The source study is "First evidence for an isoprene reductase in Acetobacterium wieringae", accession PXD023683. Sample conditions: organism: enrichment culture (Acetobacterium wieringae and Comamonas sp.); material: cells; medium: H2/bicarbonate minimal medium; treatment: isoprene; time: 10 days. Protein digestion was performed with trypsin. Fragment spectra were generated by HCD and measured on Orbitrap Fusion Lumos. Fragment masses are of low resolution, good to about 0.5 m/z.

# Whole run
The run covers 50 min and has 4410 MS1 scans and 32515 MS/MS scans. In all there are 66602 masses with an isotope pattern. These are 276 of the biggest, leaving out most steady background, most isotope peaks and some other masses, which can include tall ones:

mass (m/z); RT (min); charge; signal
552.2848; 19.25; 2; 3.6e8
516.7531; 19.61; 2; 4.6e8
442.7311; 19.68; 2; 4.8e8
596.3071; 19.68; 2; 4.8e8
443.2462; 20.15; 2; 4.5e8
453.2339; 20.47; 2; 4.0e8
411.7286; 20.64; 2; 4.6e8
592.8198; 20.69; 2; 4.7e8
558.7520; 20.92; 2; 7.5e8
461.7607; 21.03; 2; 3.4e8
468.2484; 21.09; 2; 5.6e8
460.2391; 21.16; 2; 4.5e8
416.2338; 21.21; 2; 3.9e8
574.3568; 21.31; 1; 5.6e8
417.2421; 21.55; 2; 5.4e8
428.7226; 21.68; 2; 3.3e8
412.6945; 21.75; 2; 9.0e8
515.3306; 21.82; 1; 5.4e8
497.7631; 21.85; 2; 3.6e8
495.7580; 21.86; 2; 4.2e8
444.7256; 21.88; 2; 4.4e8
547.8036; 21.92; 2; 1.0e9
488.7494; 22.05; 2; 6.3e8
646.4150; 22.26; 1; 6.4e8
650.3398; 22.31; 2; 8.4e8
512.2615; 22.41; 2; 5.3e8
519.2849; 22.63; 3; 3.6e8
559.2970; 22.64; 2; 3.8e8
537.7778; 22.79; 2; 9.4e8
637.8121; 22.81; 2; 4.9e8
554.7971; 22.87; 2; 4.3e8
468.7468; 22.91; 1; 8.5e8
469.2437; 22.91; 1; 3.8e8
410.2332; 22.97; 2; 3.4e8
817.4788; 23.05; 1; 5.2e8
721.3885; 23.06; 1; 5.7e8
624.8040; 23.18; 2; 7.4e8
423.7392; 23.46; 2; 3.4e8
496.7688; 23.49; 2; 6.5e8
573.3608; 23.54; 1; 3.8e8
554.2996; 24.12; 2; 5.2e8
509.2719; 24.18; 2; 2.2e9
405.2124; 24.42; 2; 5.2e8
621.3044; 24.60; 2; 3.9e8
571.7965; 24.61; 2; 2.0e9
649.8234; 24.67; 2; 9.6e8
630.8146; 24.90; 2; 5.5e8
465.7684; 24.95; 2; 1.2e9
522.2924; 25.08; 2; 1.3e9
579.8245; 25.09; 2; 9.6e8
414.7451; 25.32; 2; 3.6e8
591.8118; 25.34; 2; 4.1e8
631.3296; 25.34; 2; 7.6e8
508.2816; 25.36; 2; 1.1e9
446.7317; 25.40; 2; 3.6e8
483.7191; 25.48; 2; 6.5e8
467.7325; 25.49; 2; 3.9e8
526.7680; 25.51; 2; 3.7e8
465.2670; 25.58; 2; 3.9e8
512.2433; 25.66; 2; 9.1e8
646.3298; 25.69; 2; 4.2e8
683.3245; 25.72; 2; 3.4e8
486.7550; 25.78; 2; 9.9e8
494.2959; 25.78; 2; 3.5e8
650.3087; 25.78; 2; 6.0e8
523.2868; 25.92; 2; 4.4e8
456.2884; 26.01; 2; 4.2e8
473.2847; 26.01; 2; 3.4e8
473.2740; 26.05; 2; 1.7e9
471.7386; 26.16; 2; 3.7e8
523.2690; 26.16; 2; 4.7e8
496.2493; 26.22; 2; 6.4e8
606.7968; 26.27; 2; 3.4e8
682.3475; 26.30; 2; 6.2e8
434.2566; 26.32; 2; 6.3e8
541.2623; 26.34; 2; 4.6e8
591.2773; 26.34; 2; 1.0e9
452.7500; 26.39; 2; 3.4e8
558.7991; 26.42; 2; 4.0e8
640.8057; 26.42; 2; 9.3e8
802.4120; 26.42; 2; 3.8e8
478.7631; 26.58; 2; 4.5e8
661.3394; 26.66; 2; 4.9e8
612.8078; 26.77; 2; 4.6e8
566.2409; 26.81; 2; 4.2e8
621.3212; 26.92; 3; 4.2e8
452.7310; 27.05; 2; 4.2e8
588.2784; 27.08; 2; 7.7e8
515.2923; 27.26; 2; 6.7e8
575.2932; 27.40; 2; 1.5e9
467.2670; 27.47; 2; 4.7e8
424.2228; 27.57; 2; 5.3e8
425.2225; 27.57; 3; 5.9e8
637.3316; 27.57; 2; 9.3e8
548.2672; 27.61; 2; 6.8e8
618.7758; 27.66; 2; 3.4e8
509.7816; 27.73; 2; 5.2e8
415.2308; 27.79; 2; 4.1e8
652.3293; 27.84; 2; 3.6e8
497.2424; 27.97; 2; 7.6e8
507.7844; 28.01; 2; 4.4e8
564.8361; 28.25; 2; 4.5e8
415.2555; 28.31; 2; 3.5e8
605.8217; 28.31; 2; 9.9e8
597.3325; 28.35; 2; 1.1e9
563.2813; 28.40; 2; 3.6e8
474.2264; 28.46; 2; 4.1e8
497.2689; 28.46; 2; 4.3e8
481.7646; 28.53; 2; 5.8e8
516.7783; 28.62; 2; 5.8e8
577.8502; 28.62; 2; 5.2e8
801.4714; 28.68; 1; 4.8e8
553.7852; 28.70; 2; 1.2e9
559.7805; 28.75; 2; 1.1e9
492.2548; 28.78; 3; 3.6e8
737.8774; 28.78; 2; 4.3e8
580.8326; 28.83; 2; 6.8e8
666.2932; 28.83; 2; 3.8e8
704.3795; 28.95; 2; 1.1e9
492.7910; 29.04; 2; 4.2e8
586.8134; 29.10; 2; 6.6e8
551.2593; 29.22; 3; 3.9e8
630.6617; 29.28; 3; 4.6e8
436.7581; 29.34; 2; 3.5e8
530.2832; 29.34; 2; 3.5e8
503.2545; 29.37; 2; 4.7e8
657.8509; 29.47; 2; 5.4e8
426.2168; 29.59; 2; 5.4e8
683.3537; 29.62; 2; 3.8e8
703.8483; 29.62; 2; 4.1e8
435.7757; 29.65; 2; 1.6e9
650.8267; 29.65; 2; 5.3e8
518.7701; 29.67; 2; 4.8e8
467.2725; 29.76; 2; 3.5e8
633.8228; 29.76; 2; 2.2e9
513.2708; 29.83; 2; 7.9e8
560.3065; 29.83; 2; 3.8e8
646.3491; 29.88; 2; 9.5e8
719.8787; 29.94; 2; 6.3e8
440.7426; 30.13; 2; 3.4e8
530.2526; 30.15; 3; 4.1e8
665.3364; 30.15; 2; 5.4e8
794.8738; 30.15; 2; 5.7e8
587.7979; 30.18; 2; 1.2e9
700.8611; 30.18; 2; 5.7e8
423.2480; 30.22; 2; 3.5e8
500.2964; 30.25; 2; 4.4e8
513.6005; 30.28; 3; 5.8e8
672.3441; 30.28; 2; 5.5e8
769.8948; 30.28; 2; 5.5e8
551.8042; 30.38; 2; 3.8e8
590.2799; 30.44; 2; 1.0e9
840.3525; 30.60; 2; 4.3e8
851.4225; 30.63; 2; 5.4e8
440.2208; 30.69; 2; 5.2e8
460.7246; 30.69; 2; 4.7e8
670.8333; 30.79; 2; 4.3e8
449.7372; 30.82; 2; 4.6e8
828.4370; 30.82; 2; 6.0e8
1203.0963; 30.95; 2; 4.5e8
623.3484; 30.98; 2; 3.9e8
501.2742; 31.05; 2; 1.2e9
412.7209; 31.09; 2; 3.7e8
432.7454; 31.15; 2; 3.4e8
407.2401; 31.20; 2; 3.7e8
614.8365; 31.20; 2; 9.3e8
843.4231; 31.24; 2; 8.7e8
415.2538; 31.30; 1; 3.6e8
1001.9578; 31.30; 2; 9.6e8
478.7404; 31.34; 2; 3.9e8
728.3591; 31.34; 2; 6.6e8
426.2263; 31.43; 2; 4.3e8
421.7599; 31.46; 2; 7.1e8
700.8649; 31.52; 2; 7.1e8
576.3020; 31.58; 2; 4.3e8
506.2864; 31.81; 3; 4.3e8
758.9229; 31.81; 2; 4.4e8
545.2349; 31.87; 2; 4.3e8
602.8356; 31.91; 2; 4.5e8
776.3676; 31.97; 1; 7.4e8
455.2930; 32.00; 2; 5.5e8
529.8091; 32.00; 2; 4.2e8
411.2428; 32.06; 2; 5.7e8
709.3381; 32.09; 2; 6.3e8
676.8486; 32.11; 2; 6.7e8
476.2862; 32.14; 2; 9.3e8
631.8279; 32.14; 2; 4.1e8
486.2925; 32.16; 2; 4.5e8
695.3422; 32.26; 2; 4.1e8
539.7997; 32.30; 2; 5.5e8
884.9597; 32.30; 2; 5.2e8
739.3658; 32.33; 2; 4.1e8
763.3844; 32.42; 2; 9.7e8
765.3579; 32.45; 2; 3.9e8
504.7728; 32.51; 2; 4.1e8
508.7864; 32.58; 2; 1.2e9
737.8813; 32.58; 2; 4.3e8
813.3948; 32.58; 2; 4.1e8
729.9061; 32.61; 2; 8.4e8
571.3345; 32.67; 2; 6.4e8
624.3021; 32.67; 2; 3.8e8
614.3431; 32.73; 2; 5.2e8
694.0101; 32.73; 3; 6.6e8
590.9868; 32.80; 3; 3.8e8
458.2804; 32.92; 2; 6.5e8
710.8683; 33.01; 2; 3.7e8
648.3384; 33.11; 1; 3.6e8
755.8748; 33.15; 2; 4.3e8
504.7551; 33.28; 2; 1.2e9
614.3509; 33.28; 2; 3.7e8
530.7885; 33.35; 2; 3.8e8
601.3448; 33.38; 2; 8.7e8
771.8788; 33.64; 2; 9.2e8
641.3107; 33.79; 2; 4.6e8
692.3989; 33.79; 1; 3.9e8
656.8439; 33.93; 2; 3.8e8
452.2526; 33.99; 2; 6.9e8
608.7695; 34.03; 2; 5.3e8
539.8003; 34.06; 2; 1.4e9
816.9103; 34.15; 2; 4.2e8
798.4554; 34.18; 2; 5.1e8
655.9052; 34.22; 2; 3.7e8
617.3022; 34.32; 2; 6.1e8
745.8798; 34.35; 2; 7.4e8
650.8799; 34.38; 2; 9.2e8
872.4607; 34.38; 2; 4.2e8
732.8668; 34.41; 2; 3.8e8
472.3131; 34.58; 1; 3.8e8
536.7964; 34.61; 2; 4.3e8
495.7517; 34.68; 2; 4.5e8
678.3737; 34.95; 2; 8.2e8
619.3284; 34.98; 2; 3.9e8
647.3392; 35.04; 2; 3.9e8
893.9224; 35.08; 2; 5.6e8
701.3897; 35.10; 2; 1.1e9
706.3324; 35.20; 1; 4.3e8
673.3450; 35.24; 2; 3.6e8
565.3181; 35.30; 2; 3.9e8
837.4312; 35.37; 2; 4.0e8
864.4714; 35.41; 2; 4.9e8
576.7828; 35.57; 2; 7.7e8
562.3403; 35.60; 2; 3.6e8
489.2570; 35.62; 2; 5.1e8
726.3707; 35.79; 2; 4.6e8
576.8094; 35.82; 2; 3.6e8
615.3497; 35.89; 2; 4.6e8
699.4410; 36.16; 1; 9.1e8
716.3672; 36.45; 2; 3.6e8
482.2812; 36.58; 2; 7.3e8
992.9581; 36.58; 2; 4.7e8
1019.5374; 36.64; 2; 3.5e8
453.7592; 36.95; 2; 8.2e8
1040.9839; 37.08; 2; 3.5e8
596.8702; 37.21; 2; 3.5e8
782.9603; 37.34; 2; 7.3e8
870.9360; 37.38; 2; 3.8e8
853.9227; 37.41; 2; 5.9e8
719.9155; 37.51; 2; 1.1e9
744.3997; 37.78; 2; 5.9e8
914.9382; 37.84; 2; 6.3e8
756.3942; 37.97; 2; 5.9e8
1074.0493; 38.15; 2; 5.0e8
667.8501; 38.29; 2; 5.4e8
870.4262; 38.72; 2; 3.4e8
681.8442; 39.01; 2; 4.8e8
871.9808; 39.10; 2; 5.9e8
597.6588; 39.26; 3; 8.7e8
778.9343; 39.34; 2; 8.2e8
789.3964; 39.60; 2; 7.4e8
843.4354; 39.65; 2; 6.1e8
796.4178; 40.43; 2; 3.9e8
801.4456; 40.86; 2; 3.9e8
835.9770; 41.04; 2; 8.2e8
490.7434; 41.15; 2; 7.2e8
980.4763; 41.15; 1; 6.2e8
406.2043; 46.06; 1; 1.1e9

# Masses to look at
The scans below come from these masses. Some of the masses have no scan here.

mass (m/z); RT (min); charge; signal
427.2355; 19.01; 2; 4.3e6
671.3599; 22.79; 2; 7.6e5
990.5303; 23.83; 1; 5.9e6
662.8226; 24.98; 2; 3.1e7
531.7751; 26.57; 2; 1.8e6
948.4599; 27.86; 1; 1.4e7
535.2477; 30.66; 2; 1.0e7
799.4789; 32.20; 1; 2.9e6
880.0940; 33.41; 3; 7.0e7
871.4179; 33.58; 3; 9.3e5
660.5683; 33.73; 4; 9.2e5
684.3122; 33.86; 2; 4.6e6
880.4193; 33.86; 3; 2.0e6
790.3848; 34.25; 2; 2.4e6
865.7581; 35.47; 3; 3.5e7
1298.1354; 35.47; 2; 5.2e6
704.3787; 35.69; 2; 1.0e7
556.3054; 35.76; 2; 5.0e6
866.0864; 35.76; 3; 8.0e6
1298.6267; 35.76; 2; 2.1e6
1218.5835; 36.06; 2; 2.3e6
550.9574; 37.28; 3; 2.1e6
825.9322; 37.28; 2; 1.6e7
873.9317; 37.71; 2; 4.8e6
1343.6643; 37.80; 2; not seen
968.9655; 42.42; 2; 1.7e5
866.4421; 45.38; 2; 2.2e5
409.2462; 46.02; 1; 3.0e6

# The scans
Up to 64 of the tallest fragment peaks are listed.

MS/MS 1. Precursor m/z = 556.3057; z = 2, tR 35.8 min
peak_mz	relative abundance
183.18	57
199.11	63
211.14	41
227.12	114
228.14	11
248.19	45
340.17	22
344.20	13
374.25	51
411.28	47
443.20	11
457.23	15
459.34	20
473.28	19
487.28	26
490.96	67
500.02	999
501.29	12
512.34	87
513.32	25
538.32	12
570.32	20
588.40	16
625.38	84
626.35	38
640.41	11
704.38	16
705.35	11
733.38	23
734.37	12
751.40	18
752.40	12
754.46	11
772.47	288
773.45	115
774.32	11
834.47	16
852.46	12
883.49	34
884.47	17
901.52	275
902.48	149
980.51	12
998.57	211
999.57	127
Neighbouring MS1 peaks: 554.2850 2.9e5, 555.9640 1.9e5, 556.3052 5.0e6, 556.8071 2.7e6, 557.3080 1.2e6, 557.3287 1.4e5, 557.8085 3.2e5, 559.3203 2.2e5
Ions assigned: 248.19 y2; 411.28 y3; 512.34 y4; 625.38 y5; 772.47 y6; 901.52 y7; 998.57 y8; 500.02 y8²⁺; 211.14 b2; 340.17 b3; 487.28 b4; 883.49 y7-H2O; 490.96 y8-H2O²⁺; 183.18 a2; 513.32 y4 isotope; 626.35 y5 isotope; 773.45 y6 isotope; 902.48 y7 isotope; 999.57 y8 isotope
Likeliest peptide: LPEFLTYTK
Match confidence: 99%

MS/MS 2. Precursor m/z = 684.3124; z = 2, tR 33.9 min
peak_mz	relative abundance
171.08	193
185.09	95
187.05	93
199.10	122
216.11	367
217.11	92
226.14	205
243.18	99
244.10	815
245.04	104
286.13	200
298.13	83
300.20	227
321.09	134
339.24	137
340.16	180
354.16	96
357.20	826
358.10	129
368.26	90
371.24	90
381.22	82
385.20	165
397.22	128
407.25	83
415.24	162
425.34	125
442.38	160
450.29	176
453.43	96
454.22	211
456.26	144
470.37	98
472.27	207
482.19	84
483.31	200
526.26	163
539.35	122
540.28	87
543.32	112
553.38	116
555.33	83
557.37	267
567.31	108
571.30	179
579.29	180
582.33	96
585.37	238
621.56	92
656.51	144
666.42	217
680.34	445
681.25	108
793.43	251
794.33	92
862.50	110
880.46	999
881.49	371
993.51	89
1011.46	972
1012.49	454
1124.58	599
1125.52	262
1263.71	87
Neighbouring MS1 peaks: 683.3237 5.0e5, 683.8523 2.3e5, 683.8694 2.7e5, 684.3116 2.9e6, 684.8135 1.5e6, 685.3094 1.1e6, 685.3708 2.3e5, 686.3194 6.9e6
Ions assigned: 321.09 y3; 450.29 y4; 579.29 y5; 680.34 y6; 793.43 y7; 397.22 y7²⁺; 880.46 y8; 1011.46 y9; 1124.58 y10; 244.10 b2; 357.20 b3; 993.51 y9-H2O; 226.14 b2-H2O; 339.24 b3-H2O; 340.16 b3-NH3; 557.37 b5-H2O; 216.11 a2; 358.10 b3 isotope; 681.25 y6 isotope; 794.33 y7 isotope; 881.49 y8 isotope; 1012.49 y9 isotope; 1125.52 y10 isotope
Likeliest peptide: NELMSLTEECAK
Match confidence: 99%

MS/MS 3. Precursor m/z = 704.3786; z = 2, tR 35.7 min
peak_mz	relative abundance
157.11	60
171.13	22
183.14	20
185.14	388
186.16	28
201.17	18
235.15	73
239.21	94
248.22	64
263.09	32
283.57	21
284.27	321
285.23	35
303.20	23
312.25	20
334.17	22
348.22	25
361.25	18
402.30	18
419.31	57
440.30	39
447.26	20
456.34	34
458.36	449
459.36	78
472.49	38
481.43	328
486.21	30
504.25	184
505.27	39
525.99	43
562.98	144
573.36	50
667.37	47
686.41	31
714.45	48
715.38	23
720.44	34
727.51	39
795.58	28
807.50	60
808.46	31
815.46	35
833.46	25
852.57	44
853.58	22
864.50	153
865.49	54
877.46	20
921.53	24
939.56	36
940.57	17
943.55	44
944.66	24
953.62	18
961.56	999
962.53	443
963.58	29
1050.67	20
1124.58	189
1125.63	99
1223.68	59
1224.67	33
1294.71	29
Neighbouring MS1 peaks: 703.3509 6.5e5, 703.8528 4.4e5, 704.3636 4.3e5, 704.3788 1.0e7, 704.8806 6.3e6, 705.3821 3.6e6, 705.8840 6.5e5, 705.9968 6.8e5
Ions assigned: 248.22 y2; 361.25 y3; 458.36 y4; 573.36 y5; 720.44 y6; 864.50 y8; 961.56 y9; 481.43 y9²⁺; 1124.58 y10; 562.98 y10²⁺; 1223.68 y11; 1294.71 y12; 185.14 b2; 284.27 b3; 447.26 b4; 440.30 y4-H2O; 943.55 y9-H2O; 157.11 a2; 419.31 a4; 459.36 y4 isotope; 865.49 y8 isotope; 944.66 y9-H2O isotope; 962.53 y9 isotope; 1125.63 y10 isotope; 1224.67 y11 isotope
Likeliest peptide: IAVYPGSFDPITK
Match confidence: 99%

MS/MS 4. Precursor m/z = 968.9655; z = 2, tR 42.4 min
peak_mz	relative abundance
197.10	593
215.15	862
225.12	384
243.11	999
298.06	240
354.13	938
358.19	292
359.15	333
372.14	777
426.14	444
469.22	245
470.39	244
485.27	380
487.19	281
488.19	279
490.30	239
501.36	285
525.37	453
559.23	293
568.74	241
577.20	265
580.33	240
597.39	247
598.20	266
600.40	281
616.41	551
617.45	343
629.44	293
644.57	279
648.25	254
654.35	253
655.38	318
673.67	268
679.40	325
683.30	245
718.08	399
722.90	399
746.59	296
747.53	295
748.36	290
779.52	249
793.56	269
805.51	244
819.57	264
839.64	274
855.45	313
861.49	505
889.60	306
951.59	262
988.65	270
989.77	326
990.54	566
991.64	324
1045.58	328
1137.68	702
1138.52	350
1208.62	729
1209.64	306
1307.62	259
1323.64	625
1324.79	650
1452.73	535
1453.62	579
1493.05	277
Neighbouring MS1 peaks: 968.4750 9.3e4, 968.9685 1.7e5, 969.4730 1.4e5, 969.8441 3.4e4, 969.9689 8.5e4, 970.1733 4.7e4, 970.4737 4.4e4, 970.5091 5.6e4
Ions assigned: 359.15 y3; 559.23 y5; 616.41 y6; 861.49 y8; 990.54 y9; 1137.68 y10; 1208.62 y11; 1323.64 y12; 1452.73 y13; 243.11 b2; 372.14 b3; 485.27 b4; 225.12 b2-H2O; 354.13 b3-H2O; 215.15 a2; 991.64 y9 isotope; 1138.52 y10 isotope; 1209.64 y11 isotope; 1324.79 y12 isotope; 1453.62 y13 isotope
Likeliest peptide: EIELEDAFENMGAQ(deam)LVK
Match confidence: 85%
Also possible: another sequence or form (15%)

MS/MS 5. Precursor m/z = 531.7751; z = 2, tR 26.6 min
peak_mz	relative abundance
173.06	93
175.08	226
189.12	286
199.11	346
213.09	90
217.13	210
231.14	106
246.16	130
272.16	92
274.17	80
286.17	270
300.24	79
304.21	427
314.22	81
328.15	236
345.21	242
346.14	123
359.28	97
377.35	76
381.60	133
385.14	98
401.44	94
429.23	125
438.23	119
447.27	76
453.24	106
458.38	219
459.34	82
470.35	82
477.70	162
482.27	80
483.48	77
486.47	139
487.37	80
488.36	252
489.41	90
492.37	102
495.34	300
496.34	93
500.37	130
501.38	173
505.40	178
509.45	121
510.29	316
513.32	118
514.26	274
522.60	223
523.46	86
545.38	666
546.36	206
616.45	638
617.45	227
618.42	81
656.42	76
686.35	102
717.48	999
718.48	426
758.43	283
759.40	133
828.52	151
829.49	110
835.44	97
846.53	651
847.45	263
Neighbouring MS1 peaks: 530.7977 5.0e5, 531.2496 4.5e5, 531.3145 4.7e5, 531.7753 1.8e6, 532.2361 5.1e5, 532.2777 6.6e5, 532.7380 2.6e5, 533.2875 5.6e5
Ions assigned: 175.08 y1; 274.17 y2; 345.21 y3; 458.38 y4; 545.38 y5; 616.45 y6; 717.48 y7; 359.28 y7²⁺; 846.53 y8; 217.13 b2; 346.14 b3; 447.27 b4; 828.52 y8-H2O; 199.11 b2-H2O; 328.15 b3-H2O; 429.23 b4-H2O; 189.12 a2; 459.34 y4 isotope; 546.36 y5 isotope; 617.45 y6 isotope; 718.48 y7 isotope; 847.45 y8 isotope
Likeliest peptide: DTETASIAVR
Match confidence: 99%

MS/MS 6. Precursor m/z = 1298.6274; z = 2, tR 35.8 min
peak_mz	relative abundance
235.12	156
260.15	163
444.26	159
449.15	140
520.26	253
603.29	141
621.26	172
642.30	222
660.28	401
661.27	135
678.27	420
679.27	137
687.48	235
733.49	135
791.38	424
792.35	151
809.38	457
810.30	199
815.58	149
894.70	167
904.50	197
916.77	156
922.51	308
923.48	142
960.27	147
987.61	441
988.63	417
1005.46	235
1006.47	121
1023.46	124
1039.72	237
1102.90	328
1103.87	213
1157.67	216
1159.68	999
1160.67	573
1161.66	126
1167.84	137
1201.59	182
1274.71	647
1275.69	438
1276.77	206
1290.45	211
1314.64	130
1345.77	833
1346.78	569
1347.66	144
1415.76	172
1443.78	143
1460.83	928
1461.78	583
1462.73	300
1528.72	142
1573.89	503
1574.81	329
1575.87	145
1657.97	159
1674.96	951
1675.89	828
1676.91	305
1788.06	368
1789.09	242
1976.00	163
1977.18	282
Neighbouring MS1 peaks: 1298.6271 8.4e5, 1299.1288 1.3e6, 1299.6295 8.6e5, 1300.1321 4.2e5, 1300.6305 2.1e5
Ions assigned: 260.15 y2; 444.26 y4; 687.48 y6; 815.58 y7; 916.77 y8; 987.61 y9; 1159.68 y11; 1274.71 y12; 1345.77 y13; 1460.83 y14; 1573.89 y15; 1674.96 y16; 1788.06 y17; 894.70 y17²⁺; 960.27 y18²⁺; 1976.00 y19; 1167.84 y23²⁺; 449.15 b4; 520.26 b5; 621.26 b6; 678.27 b7; 809.38 b8; 922.51 b9; 1023.46 b10; 1443.78 y14-NH3; 1657.97 y16-NH3; 603.29 b6-H2O; 660.28 b7-H2O; 791.38 b8-H2O; 904.50 b9-H2O; 1005.46 b10-H2O; 235.12 a2; 1290.45 precursor-NH3²⁺; 661.27 b7-H2O isotope; 679.27 b7 isotope; 792.35 b8-H2O isotope; 810.30 b8 isotope; 923.48 b9 isotope; 1006.47 b10-H2O isotope; 1160.67 y11 isotope; 1275.69 y12 isotope; 1346.78 y13 isotope; 1461.78 y14 isotope; 1574.81 y15 isotope; 1675.89 y16 isotope; 1789.09 y17 isotope
Likeliest peptide: DFEGATGMITIDAN(deam)GDATKNEAIIK
Match confidence: 90%

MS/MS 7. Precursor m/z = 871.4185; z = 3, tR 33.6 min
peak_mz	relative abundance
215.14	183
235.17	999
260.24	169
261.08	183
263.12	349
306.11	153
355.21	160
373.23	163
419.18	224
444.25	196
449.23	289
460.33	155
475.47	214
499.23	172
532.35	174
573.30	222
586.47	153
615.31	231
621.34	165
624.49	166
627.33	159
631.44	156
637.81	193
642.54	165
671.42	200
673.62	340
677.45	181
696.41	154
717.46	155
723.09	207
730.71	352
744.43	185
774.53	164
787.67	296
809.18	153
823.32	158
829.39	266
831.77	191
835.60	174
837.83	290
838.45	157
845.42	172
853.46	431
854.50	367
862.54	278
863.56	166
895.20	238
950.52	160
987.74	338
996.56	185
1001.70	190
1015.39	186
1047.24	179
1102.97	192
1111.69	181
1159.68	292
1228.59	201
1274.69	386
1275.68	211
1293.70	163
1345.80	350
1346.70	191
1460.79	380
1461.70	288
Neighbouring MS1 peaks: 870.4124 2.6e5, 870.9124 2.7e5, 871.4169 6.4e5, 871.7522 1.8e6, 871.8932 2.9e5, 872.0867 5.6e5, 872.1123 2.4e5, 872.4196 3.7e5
Relative to scan 6, this peptide measures about 15.99 Da heavier. Recurring here: scan 6's b6, y2, y4, y9, y11, y12, y13 and y14.
Ions assigned: 260.24 y2; 373.23 y3; 444.25 y4; 573.30 y5; 987.74 y9; 1159.68 y11; 1274.69 y12; 637.81 y12²⁺; 1345.80 y13; 673.62 y13²⁺; 1460.79 y14; 730.71 y14²⁺; 787.67 y15²⁺; 837.83 y16²⁺; 996.56 y19²⁺; 1047.24 y20²⁺; 263.12 b2; 449.23 b4; 621.34 b6; 235.17 a2; 1275.68 y12 isotope; 1346.70 y13 isotope; 1461.70 y14 isotope
Likeliest peptide: DFEGATGM(ox)ITIDAN(deam)GDATKNEAIIK
Match confidence: 98%

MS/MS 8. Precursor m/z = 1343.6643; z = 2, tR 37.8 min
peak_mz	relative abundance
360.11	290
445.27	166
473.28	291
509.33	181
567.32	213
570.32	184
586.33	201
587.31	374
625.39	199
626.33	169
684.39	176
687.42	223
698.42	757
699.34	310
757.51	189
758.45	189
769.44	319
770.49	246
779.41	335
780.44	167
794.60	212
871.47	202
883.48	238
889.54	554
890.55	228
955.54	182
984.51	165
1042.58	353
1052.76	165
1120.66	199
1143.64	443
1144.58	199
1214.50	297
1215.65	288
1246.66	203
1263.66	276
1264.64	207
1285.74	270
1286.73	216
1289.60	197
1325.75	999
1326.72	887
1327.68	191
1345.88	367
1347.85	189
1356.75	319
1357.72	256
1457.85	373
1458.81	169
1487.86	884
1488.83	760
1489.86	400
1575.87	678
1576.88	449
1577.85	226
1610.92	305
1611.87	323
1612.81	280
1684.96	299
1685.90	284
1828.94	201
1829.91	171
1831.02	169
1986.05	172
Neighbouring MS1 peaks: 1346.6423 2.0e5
Ions assigned: 698.42 y5; 769.44 y6; 955.54 y8; 1042.58 y9; 1143.64 y10; 1285.74 y12; 1356.75 y13; 1457.85 y14; 1684.96 y16; 1986.05 y19; 360.11 b4; 473.28 b5; 586.33 b6; 889.54 b9; 684.39 b7-NH3; 871.47 b9-H2O; 984.51 b10-H2O; 445.27 a5; 699.34 y5 isotope; 890.55 b9 isotope; 1144.58 y10 isotope; 1286.73 y12 isotope; 1357.72 y13 isotope; 1458.81 y14 isotope; 1685.90 y16 isotope
Likeliest peptide: SSGQIIDSTINLTAAATSGEAPYQYK
Match confidence: 99%

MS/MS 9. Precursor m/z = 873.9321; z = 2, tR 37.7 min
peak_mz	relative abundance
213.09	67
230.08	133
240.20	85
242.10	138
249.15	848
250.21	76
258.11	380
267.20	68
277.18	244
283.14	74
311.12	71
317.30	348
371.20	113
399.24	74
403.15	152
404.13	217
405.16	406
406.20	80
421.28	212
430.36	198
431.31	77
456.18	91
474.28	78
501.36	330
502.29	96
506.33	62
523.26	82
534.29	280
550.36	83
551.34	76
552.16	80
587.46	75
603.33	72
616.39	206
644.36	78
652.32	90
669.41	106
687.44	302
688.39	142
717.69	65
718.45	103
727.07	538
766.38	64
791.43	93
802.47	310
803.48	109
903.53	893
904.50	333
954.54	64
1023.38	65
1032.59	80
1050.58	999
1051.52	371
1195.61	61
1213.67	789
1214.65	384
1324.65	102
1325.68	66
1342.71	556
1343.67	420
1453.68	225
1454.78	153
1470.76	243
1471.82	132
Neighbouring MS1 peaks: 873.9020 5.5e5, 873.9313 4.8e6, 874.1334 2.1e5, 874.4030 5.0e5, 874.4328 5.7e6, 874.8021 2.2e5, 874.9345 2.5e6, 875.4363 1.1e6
Ions assigned: 317.30 y3; 430.36 y4; 501.36 y5; 616.39 y6; 687.44 y7; 802.47 y8; 903.53 y9; 1050.58 y10; 1213.67 y11; 1342.71 y12; 1470.76 y13; 277.18 b2; 405.16 b3; 534.29 b4; 1032.59 y10-H2O; 1195.61 y11-H2O; 1324.65 y12-H2O; 1453.68 y13-NH3; 727.07 y13-H2O²⁺; 249.15 a2; 506.33 a4; 669.41 a5 or y7-H2O; 406.20 b3 isotope; 431.31 y4 isotope; 502.29 y5 isotope; 688.39 y7 isotope; 803.48 y8 isotope; 904.50 y9 isotope; 1051.52 y10 isotope; 1214.65 y11 isotope; 1343.67 y12 isotope; 1454.78 y13-NH3 isotope; 1471.82 y13 isotope
Likeliest peptide: YIQEYFTDADALGIK
Match confidence: 99%

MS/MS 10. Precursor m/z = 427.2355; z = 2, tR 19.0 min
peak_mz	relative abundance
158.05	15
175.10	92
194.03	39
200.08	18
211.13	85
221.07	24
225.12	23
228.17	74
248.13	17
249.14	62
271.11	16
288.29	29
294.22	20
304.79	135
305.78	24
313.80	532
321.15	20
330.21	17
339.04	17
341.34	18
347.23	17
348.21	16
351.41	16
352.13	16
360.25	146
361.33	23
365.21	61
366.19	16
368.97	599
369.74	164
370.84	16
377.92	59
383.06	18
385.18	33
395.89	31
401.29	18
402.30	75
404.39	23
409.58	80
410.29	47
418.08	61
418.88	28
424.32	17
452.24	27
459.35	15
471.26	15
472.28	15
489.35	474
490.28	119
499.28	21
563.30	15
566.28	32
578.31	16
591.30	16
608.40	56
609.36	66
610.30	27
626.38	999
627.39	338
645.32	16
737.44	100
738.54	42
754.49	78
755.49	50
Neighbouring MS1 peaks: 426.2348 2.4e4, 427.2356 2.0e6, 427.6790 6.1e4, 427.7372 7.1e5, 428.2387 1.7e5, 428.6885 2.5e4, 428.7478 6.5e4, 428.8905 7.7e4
Ions assigned: 175.10 y1; 288.29 y2; 402.30 y3; 489.35 y4; 626.38 y5; 313.80 y5²⁺; 754.49 y6; 377.92 y6²⁺; 228.17 b2; 365.21 b3; 452.24 b4; 566.28 b5; 385.18 y3-NH3; 608.40 y5-H2O; 609.36 y5-NH3; 304.79 y5-H2O²⁺; 737.44 y6-NH3; 368.97 y6-H2O²⁺; 211.13 b2-NH3; 366.19 b3 isotope; 490.28 y4 isotope; 610.30 y5-NH3 isotope; 627.39 y5 isotope; 738.54 y6-NH3 isotope
Likeliest peptide: VQHSNIR
Match confidence: 99%

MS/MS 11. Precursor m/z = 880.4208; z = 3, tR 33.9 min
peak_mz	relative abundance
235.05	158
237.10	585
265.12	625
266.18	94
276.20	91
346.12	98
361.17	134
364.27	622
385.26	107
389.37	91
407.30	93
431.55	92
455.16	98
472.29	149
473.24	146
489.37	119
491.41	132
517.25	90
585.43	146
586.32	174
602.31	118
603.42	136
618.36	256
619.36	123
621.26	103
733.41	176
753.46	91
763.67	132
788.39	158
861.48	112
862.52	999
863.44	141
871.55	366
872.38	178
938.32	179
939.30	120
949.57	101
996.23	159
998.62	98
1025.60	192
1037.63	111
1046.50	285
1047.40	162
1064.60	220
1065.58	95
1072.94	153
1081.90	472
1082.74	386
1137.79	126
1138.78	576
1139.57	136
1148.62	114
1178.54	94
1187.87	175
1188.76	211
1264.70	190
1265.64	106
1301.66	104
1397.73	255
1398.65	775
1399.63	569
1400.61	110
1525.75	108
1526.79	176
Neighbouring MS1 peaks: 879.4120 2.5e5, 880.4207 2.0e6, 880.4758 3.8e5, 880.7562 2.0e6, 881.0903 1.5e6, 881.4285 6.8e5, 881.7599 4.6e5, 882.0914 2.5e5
Ions assigned: 361.17 y3; 489.37 y4; 618.36 y5; 733.41 y6; 862.52 y7; 1025.60 y8; 1301.66 y10; 1398.65 y11; 1526.79 y12; 996.23 y16²⁺; 1046.50 y17²⁺; 1081.90 y18²⁺; 1138.78 y19²⁺; 265.12 b2; 364.27 b3; 621.26 b11²⁺; 472.29 y4-NH3; 1037.63 y17-H2O²⁺; 237.10 a2; 619.36 y5 isotope; 863.44 y7 isotope; 1399.63 y11 isotope
Likeliest peptide: TYVIATDTTFKPFEYEN(deam)EKGER
Match confidence: 95%

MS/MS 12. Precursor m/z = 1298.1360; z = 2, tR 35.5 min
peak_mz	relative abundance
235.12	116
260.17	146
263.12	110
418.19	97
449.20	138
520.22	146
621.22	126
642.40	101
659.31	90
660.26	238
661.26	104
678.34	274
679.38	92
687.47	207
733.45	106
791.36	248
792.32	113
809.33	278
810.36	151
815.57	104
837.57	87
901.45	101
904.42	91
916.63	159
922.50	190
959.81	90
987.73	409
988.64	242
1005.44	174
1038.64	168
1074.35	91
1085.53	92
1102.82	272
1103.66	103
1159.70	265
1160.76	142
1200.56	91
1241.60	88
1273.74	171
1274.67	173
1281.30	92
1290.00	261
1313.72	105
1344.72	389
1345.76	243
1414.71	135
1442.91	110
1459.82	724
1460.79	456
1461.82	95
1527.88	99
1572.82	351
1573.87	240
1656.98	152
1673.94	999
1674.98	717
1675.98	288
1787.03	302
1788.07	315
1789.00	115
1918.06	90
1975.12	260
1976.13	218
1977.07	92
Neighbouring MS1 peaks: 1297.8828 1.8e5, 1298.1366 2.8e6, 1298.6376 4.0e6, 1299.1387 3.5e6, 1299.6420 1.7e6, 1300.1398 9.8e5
Relative to scan 6, the neutral mass is about 0.98 Da lighter. Recurring here: that scan's b9, y2, y6, y7, y8, y9, y11 and y18²⁺.
Ions assigned: 260.17 y2; 687.47 y6; 815.57 y7; 916.63 y8; 987.73 y9; 1159.70 y11; 1273.74 y12; 1344.72 y13; 1459.82 y14; 1572.82 y15; 1673.94 y16; 837.57 y16²⁺; 1787.03 y17; 1918.06 y18; 959.81 y18²⁺; 1975.12 y19; 1038.64 y20²⁺; 1074.35 y21²⁺; 263.12 b2; 449.20 b4; 520.22 b5; 621.22 b6; 678.34 b7; 809.33 b8; 922.50 b9; 1656.98 y16-NH3; 660.26 b7-H2O; 791.36 b8-H2O; 904.42 b9-H2O; 1005.44 b10-H2O; 235.12 a2; 1102.82 y10 or y22²⁺; 661.26 b7-H2O isotope; 679.38 b7 isotope; 792.32 b8-H2O isotope; 810.36 b8 isotope; 988.64 y9 isotope; 1160.76 y11 isotope; 1274.67 y12 isotope; 1345.76 y13 isotope; 1460.79 y14 isotope; 1573.87 y15 isotope; 1674.98 y16 isotope; 1788.07 y17 isotope; 1976.13 y19 isotope
Likeliest peptide: DFEGATGMITIDANGDATKNEAIIK
Match confidence: 99%

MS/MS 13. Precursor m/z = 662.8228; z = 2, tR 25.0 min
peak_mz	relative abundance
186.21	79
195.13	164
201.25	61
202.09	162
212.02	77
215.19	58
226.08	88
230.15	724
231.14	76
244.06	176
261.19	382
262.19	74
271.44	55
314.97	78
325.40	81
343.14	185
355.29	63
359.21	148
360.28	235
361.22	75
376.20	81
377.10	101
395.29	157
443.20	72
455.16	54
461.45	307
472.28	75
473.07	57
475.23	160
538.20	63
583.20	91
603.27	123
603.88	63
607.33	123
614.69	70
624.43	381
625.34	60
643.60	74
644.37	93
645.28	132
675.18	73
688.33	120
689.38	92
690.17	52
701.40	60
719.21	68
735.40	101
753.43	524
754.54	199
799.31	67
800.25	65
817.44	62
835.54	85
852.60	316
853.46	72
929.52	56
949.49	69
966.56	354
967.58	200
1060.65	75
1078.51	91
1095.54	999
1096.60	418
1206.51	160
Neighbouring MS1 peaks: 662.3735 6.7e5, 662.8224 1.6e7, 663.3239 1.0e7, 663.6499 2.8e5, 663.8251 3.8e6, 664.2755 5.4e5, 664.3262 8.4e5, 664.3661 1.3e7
Ions assigned: 261.19 y2; 360.28 y3; 461.45 y4; 624.43 y5; 753.43 y6; 377.10 y6²⁺; 852.60 y7; 966.56 y8; 1095.54 y9; 230.15 b2; 359.21 b3; 701.40 b6; 607.33 y5-NH3; 735.40 y6-H2O; 835.54 y7-NH3; 949.49 y8-NH3; 1078.51 y9-NH3; 212.02 b2-H2O; 455.16 b4-H2O; 202.09 a2; 361.22 y3 isotope; 625.34 y5 isotope; 754.54 y6 isotope; 853.46 y7 isotope; 967.58 y8 isotope; 1096.60 y9 isotope
Likeliest peptide: TQENVEYTVNK
Match confidence: 99%

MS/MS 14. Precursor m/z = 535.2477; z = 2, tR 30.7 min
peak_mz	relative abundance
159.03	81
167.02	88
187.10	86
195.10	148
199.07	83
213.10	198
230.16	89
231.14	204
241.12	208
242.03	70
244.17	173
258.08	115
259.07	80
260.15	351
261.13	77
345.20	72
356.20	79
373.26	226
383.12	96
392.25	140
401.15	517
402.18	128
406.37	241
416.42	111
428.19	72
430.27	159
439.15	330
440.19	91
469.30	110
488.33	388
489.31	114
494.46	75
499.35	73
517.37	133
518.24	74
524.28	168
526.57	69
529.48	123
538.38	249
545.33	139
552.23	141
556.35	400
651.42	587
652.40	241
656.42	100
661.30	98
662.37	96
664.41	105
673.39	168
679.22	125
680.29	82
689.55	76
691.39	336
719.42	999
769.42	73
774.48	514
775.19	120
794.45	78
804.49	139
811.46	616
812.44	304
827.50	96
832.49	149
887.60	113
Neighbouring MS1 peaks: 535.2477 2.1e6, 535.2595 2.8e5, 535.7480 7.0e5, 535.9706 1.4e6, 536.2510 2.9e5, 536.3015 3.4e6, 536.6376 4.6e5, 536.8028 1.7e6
Ions assigned: 260.15 y2; 373.26 y3; 488.33 y4; 651.42 y5; 811.46 y6; 406.37 y6²⁺; 259.07 b2; 356.20 y3-NH3; 794.45 y6-NH3; 241.12 b2-H2O; 401.15 b3-H2O; 679.22 b5-H2O; 231.14 a2; 402.18 b3-H2O isotope; 489.31 y4 isotope; 652.40 y5 isotope; 812.44 y6 isotope
Likeliest peptide: EEC(cam)YDILK
Match confidence: 98%

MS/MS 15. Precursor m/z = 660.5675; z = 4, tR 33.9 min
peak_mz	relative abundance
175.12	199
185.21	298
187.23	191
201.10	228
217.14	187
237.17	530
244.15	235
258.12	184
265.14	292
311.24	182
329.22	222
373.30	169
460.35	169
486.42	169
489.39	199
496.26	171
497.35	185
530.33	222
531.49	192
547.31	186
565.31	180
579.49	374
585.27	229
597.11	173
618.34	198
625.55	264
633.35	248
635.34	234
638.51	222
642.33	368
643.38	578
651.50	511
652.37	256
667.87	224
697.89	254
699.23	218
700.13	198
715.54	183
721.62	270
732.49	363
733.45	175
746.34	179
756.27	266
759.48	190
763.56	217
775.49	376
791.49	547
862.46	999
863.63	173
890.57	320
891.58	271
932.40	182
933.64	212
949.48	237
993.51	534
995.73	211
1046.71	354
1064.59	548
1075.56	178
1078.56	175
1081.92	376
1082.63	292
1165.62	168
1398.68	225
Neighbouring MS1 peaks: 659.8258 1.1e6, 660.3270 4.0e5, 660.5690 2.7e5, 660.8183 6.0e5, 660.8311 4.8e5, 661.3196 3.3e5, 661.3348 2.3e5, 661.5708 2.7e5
Same neutral mass as scan 11, at another charge and at about the same time. The peaks in common include scan 11's b2, y4, y5, y7, y11, y17²⁺ and y18²⁺.
Ions assigned: 175.12 y1; 489.39 y4; 618.34 y5; 862.46 y7; 651.50 y10²⁺; 1398.68 y11; 1046.71 y17²⁺; 1081.92 y18²⁺; 759.48 y19³⁺; 265.14 b2; 530.33 b5-H2O; 746.34 b7-H2O; 237.17 a2; 863.63 y7 isotope
Likeliest peptide: TYVIATDTTFKPFEYEN(deam)EKGER
Match confidence: 95%

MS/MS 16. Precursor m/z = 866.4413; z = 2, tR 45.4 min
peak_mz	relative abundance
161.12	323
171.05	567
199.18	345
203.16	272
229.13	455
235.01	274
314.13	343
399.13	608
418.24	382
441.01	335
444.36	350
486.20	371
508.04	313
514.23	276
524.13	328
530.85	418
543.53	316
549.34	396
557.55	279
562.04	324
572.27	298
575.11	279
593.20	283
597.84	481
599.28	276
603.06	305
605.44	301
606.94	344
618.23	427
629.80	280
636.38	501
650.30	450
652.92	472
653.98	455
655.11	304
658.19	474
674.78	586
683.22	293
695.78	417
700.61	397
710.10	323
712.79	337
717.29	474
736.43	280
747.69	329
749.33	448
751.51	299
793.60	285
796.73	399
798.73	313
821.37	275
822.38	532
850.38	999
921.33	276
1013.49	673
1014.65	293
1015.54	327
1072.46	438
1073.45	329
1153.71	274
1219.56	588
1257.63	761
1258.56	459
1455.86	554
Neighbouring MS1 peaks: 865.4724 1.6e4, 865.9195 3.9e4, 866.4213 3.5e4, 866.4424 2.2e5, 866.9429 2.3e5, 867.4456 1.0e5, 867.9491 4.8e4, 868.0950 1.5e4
Ions assigned: 572.27 y5; 171.05 b2; 399.13 b4; 562.04 b5; 683.22 y6-NH3
Likeliest peptide: LGEVYQGERQTQAPR
Match confidence: 99%

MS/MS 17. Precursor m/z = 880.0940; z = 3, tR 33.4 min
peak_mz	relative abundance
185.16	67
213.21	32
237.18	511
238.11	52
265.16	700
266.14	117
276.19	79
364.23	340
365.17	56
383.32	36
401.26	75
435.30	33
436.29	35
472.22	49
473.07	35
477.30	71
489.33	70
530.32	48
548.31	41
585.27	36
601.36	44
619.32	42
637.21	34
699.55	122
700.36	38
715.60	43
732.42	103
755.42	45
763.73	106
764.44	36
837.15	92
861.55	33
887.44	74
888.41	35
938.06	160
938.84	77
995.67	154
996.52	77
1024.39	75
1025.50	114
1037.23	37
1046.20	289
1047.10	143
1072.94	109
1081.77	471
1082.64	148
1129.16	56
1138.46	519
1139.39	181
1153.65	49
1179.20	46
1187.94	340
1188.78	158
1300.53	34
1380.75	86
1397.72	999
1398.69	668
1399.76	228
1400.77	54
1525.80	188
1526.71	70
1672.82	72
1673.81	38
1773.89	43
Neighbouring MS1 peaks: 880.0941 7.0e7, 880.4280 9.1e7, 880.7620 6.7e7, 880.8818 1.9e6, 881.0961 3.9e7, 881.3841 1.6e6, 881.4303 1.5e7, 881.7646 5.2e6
Against scan 11, the neutral mass is about 0.98 Da lighter. Shared peaks include scan 11's b2, b3, y4, y17²⁺, y18²⁺ and y19²⁺.
Ions assigned: 489.33 y4; 732.42 y6; 861.55 y7; 1024.39 y8; 1153.65 y9; 1300.53 y10; 1397.72 y11; 699.55 y11²⁺; 1525.80 y12; 763.73 y12²⁺; 1672.82 y13; 837.15 y13²⁺; 1773.89 y14; 887.44 y14²⁺; 938.06 y15²⁺; 995.67 y16²⁺; 1046.20 y17²⁺; 1081.77 y18²⁺; 1138.46 y19²⁺; 1187.94 y20²⁺; 265.16 b2; 364.23 b3; 477.30 b4; 548.31 b5; 764.44 b7; 472.22 y4-NH3; 601.36 y5-NH3; 1380.75 y11-NH3; 1129.16 y19-H2O²⁺; 530.32 b5-H2O; 237.18 a2; 1072.94 y18-NH3²⁺ or y18-H2O²⁺; 365.17 b3 isotope; 1398.69 y11 isotope; 1526.71 y12 isotope; 1673.81 y13 isotope
Likeliest peptide: TYVIATDTTFKPFEYENEKGER
Match confidence: 99%

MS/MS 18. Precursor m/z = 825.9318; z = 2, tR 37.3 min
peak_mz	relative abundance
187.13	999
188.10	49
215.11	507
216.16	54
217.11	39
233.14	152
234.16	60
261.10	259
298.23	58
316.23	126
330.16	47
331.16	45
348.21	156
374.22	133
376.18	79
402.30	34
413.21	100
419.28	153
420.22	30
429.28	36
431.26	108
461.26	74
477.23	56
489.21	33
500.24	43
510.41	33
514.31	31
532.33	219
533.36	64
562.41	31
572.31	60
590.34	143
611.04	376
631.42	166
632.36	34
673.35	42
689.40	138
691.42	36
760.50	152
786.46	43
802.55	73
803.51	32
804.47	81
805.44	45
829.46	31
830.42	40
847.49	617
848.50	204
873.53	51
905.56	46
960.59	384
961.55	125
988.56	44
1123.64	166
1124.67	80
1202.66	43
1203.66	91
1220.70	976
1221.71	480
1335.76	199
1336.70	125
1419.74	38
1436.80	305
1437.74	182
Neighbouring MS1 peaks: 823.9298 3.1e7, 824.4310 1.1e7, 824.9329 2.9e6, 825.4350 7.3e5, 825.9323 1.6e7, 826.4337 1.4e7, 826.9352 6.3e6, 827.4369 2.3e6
Ions assigned: 234.16 y2; 348.21 y3; 419.28 y4; 532.33 y5; 631.42 y6; 760.50 y7; 847.49 y8; 960.59 y9; 1123.64 y10; 562.41 y10²⁺; 1220.70 y11; 611.04 y11²⁺; 1335.76 y12; 1436.80 y13; 215.11 b2; 316.23 b3; 431.26 b4; 691.42 b6; 804.47 b7; 330.16 y3-H2O; 402.30 y4-NH3; 514.31 y5-H2O; 829.46 y8-H2O; 830.42 y8-NH3; 1202.66 y11-H2O; 1203.66 y11-NH3; 1419.74 y13-NH3; 298.23 b3-H2O; 413.21 b4-H2O; 510.41 b5-H2O; 673.35 b6-H2O; 786.46 b7-H2O; 873.53 b8-H2O; 187.13 a2; 500.24 a5; 420.22 y4 isotope; 533.36 y5 isotope; 632.36 y6 isotope; 805.44 b7 isotope; 848.50 y8 isotope; 961.55 y9 isotope; 1124.67 y10 isotope; 1221.71 y11 isotope; 1336.70 y12 isotope; 1437.74 y13 isotope
Likeliest peptide: TLTDPYISEVLANSK
Match confidence: 99%

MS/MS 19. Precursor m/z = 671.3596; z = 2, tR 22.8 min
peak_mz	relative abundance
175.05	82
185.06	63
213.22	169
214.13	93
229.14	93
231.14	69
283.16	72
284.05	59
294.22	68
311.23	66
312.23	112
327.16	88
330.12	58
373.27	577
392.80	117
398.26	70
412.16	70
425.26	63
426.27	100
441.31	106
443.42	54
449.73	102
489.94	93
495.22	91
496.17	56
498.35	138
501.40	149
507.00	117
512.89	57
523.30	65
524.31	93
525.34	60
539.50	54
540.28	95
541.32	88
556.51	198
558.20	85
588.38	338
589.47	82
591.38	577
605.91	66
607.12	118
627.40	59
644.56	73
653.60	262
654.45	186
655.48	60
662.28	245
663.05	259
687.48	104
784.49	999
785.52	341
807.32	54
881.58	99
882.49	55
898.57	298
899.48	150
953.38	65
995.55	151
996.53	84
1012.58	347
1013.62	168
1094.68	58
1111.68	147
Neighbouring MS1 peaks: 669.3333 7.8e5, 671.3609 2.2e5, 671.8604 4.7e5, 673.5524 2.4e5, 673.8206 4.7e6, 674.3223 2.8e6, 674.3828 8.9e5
Ions assigned: 175.05 y1; 373.27 y3; 501.40 y4; 588.38 y5; 687.48 y6; 784.49 y7; 392.80 y7²⁺; 898.57 y8; 449.73 y8²⁺; 1012.58 y9; 507.00 y9²⁺; 1111.68 y10; 556.51 y10²⁺; 607.12 y11²⁺; 231.14 b2; 330.12 b3; 558.20 b5; 881.58 y8-NH3; 995.55 y9-NH3; 1094.68 y10-NH3; 213.22 b2-H2O; 312.23 b3-H2O; 426.27 b4-H2O; 540.28 b5-H2O; 627.40 a6; 662.28 precursor-H2O²⁺; 589.47 y5 isotope; 785.52 y7 isotope; 882.49 y8-NH3 isotope; 899.48 y8 isotope; 996.53 y9-NH3 isotope; 1013.62 y9 isotope
Likeliest peptide: ETVNNPVSKPTR
Match confidence: 99%

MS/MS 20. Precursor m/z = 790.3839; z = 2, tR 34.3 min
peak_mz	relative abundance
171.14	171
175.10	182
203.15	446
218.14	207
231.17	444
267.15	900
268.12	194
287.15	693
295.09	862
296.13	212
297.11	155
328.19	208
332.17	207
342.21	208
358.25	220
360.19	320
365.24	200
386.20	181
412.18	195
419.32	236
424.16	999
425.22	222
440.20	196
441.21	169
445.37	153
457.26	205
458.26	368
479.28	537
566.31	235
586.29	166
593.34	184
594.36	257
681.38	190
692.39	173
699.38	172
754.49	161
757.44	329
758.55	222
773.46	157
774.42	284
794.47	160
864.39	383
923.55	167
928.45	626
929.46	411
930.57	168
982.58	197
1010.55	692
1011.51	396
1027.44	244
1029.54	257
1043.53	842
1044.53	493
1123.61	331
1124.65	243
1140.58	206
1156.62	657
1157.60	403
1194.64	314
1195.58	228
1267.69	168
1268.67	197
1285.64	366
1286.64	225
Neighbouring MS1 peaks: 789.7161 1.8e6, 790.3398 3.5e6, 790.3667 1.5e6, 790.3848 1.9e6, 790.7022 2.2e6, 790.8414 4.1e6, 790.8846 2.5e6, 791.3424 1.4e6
Ions assigned: 419.32 y4; 566.31 y5; 681.38 y6; 794.47 y7; 923.55 y8; 1010.55 y9; 1123.61 y10; 1194.64 y11; 287.15 b3; 386.20 b4; 457.26 b5; 440.20 b5-NH3; 358.25 a4; 1011.51 y9 isotope; 1124.65 y10 isotope; 1195.58 y11 isotope
Likeliest peptide: DGNVAISEIDFNTGK
Match confidence: 90%

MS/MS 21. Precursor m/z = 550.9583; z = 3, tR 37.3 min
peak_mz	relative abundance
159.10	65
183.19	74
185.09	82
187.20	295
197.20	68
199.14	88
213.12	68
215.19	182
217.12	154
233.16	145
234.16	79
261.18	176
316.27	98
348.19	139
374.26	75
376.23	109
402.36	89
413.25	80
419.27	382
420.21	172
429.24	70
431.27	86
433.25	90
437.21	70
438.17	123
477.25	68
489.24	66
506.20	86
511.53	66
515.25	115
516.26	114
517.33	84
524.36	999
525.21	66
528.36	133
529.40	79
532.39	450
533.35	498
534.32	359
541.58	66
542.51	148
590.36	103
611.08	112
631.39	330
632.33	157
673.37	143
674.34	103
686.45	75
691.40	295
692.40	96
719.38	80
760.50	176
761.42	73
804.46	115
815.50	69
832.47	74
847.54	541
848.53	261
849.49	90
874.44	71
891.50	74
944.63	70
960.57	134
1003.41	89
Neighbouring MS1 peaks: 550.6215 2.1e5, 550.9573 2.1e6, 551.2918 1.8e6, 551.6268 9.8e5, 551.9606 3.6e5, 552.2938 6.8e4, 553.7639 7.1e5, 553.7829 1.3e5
Same neutral mass as scan 18, at another charge and at about the same time. Recurring here: that scan's y3, y4, y5, y6, y7, y8, y9 and y11²⁺.
Ions assigned: 348.19 y3; 419.27 y4; 532.39 y5; 631.39 y6; 760.50 y7; 847.54 y8; 960.57 y9; 611.08 y11²⁺; 215.19 b2; 316.27 b3; 431.27 b4; 528.36 b5; 691.40 b6; 804.46 b7; 891.50 b8; 217.12 y2-NH3; 197.20 b2-H2O; 413.25 b4-H2O; 673.37 b6-H2O; 437.21 b8-H2O²⁺; 187.20 a2; 632.33 y6 isotope; 692.40 b6 isotope; 761.42 y7 isotope; 848.53 y8 isotope
Likeliest peptide: TLTDPYISEVLANSK
Match confidence: 99%

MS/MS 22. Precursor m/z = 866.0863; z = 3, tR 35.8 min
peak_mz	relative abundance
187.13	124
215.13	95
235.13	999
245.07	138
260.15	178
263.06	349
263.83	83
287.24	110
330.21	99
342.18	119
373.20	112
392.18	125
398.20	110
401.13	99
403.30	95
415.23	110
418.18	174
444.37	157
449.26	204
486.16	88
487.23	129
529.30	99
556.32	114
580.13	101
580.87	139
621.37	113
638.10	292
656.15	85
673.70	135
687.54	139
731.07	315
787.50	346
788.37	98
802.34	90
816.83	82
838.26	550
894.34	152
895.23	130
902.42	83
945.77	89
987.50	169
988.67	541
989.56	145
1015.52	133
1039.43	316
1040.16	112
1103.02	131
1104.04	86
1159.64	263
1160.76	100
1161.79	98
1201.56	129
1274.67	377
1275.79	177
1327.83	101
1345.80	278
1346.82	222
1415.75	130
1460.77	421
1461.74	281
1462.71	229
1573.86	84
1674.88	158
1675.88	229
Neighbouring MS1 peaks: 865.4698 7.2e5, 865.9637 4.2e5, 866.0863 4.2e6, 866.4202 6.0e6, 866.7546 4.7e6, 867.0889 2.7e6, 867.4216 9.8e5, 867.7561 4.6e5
Same neutral mass as scan 6, in a different charge state and at about the same time. Shared peaks include scan 6's y6, y9, y11, y12, y13, y14, y15 and y16.
Ions assigned: 260.15 y2; 373.20 y3; 187.13 y3²⁺; 444.37 y4; 287.24 y5²⁺; 687.54 y6; 987.50 y9; 1159.64 y11; 1274.67 y12; 638.10 y12²⁺; 1345.80 y13; 673.70 y13²⁺; 1460.77 y14; 731.07 y14²⁺; 1573.86 y15; 787.50 y15²⁺; 1674.88 y16; 838.26 y16²⁺; 988.67 y19²⁺; 1039.43 y20²⁺; 1103.02 y22²⁺; 263.06 b2; 392.18 b3; 621.37 b6; 556.32 y5-NH3; 245.07 b2-H2O; 235.13 a2; 449.26 b4 or y13³⁺; 894.34 y17²⁺ or a9; 1160.76 y11 isotope; 1275.79 y12 isotope; 1346.82 y13 isotope; 1461.74 y14 isotope
Likeliest peptide: DFEGATGMITIDAN(deam)GDATKNEAIIK
Match confidence: 90%

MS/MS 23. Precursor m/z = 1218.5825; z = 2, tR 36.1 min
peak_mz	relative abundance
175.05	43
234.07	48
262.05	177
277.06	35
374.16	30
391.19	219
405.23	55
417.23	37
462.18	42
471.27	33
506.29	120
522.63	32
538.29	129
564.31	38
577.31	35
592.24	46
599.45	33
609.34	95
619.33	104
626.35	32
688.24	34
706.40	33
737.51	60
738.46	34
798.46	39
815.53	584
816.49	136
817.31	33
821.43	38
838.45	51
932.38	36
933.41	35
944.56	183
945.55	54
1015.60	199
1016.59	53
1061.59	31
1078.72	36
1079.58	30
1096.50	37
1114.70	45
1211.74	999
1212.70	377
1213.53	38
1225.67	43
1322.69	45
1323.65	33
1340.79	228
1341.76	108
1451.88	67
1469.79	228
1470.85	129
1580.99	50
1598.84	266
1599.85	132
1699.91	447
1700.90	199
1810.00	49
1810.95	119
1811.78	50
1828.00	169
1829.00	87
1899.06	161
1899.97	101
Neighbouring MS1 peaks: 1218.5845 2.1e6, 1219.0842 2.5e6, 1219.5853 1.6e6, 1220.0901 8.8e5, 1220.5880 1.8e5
Ions assigned: 175.05 y1; 405.23 y3; 506.29 y4; 619.33 y5; 815.53 y7; 944.56 y8; 1015.60 y9; 1114.70 y10; 1211.74 y11; 1340.79 y12; 1469.79 y13; 1598.84 y14; 1699.91 y15; 1828.00 y16; 1899.06 y17; 262.05 b2; 391.19 b3; 538.29 b4; 609.34 b5; 737.51 b6; 838.45 b7; 1096.50 b9; 1225.67 b10; 798.46 y7-NH3; 1451.88 y13-H2O; 1810.00 y16-H2O; 1810.95 y16-NH3; 374.16 b3-NH3; 592.24 b5-NH3; 821.43 b7-NH3; 234.07 a2; 738.46 b6 isotope; 816.49 y7 isotope; 945.55 y8 isotope; 1016.59 y9 isotope; 1212.70 y11 isotope; 1341.76 y12 isotope; 1470.85 y13 isotope; 1599.85 y14 isotope; 1700.90 y15 isotope; 1811.78 y16-NH3 isotope; 1829.00 y16 isotope; 1899.97 y17 isotope
Likeliest peptide: NFEFAQTEEEPVAEPVLTTER
Match confidence: 99%

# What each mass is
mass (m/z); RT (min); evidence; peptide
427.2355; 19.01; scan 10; VQHSNIR
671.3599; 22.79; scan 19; ETVNNPVSKPTR
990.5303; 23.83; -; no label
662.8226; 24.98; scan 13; TQENVEYTVNK
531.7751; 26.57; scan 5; DTETASIAVR
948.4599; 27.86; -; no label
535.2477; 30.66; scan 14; EEC(cam)YDILK
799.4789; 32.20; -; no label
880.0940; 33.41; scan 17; TYVIATDTTFKPFEYENEKGER
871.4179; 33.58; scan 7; DFEGATGM(ox)ITIDAN(deam)GDATKNEAIIK
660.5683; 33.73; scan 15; TYVIATDTTFKPFEYEN(deam)EKGER
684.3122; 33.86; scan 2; NELMSLTEECAK
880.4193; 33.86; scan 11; TYVIATDTTFKPFEYEN(deam)EKGER
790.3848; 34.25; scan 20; DGNVAISEIDFNTGK
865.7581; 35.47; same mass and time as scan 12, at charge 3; DFEGATGMITIDANGDATKNEAIIK
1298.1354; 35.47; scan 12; DFEGATGMITIDANGDATKNEAIIK
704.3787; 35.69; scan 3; IAVYPGSFDPITK
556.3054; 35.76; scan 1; LPEFLTYTK
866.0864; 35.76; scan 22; DFEGATGMITIDAN(deam)GDATKNEAIIK
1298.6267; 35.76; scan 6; DFEGATGMITIDAN(deam)GDATKNEAIIK
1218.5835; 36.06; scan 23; NFEFAQTEEEPVAEPVLTTER
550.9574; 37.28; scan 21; TLTDPYISEVLANSK
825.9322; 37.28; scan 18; TLTDPYISEVLANSK
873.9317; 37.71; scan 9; YIQEYFTDADALGIK
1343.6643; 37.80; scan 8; SSGQIIDSTINLTAAATSGEAPYQYK
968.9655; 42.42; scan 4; EIELEDAFENMGAQ(deam)LVK
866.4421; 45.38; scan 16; LGEVYQGERQTQAPR
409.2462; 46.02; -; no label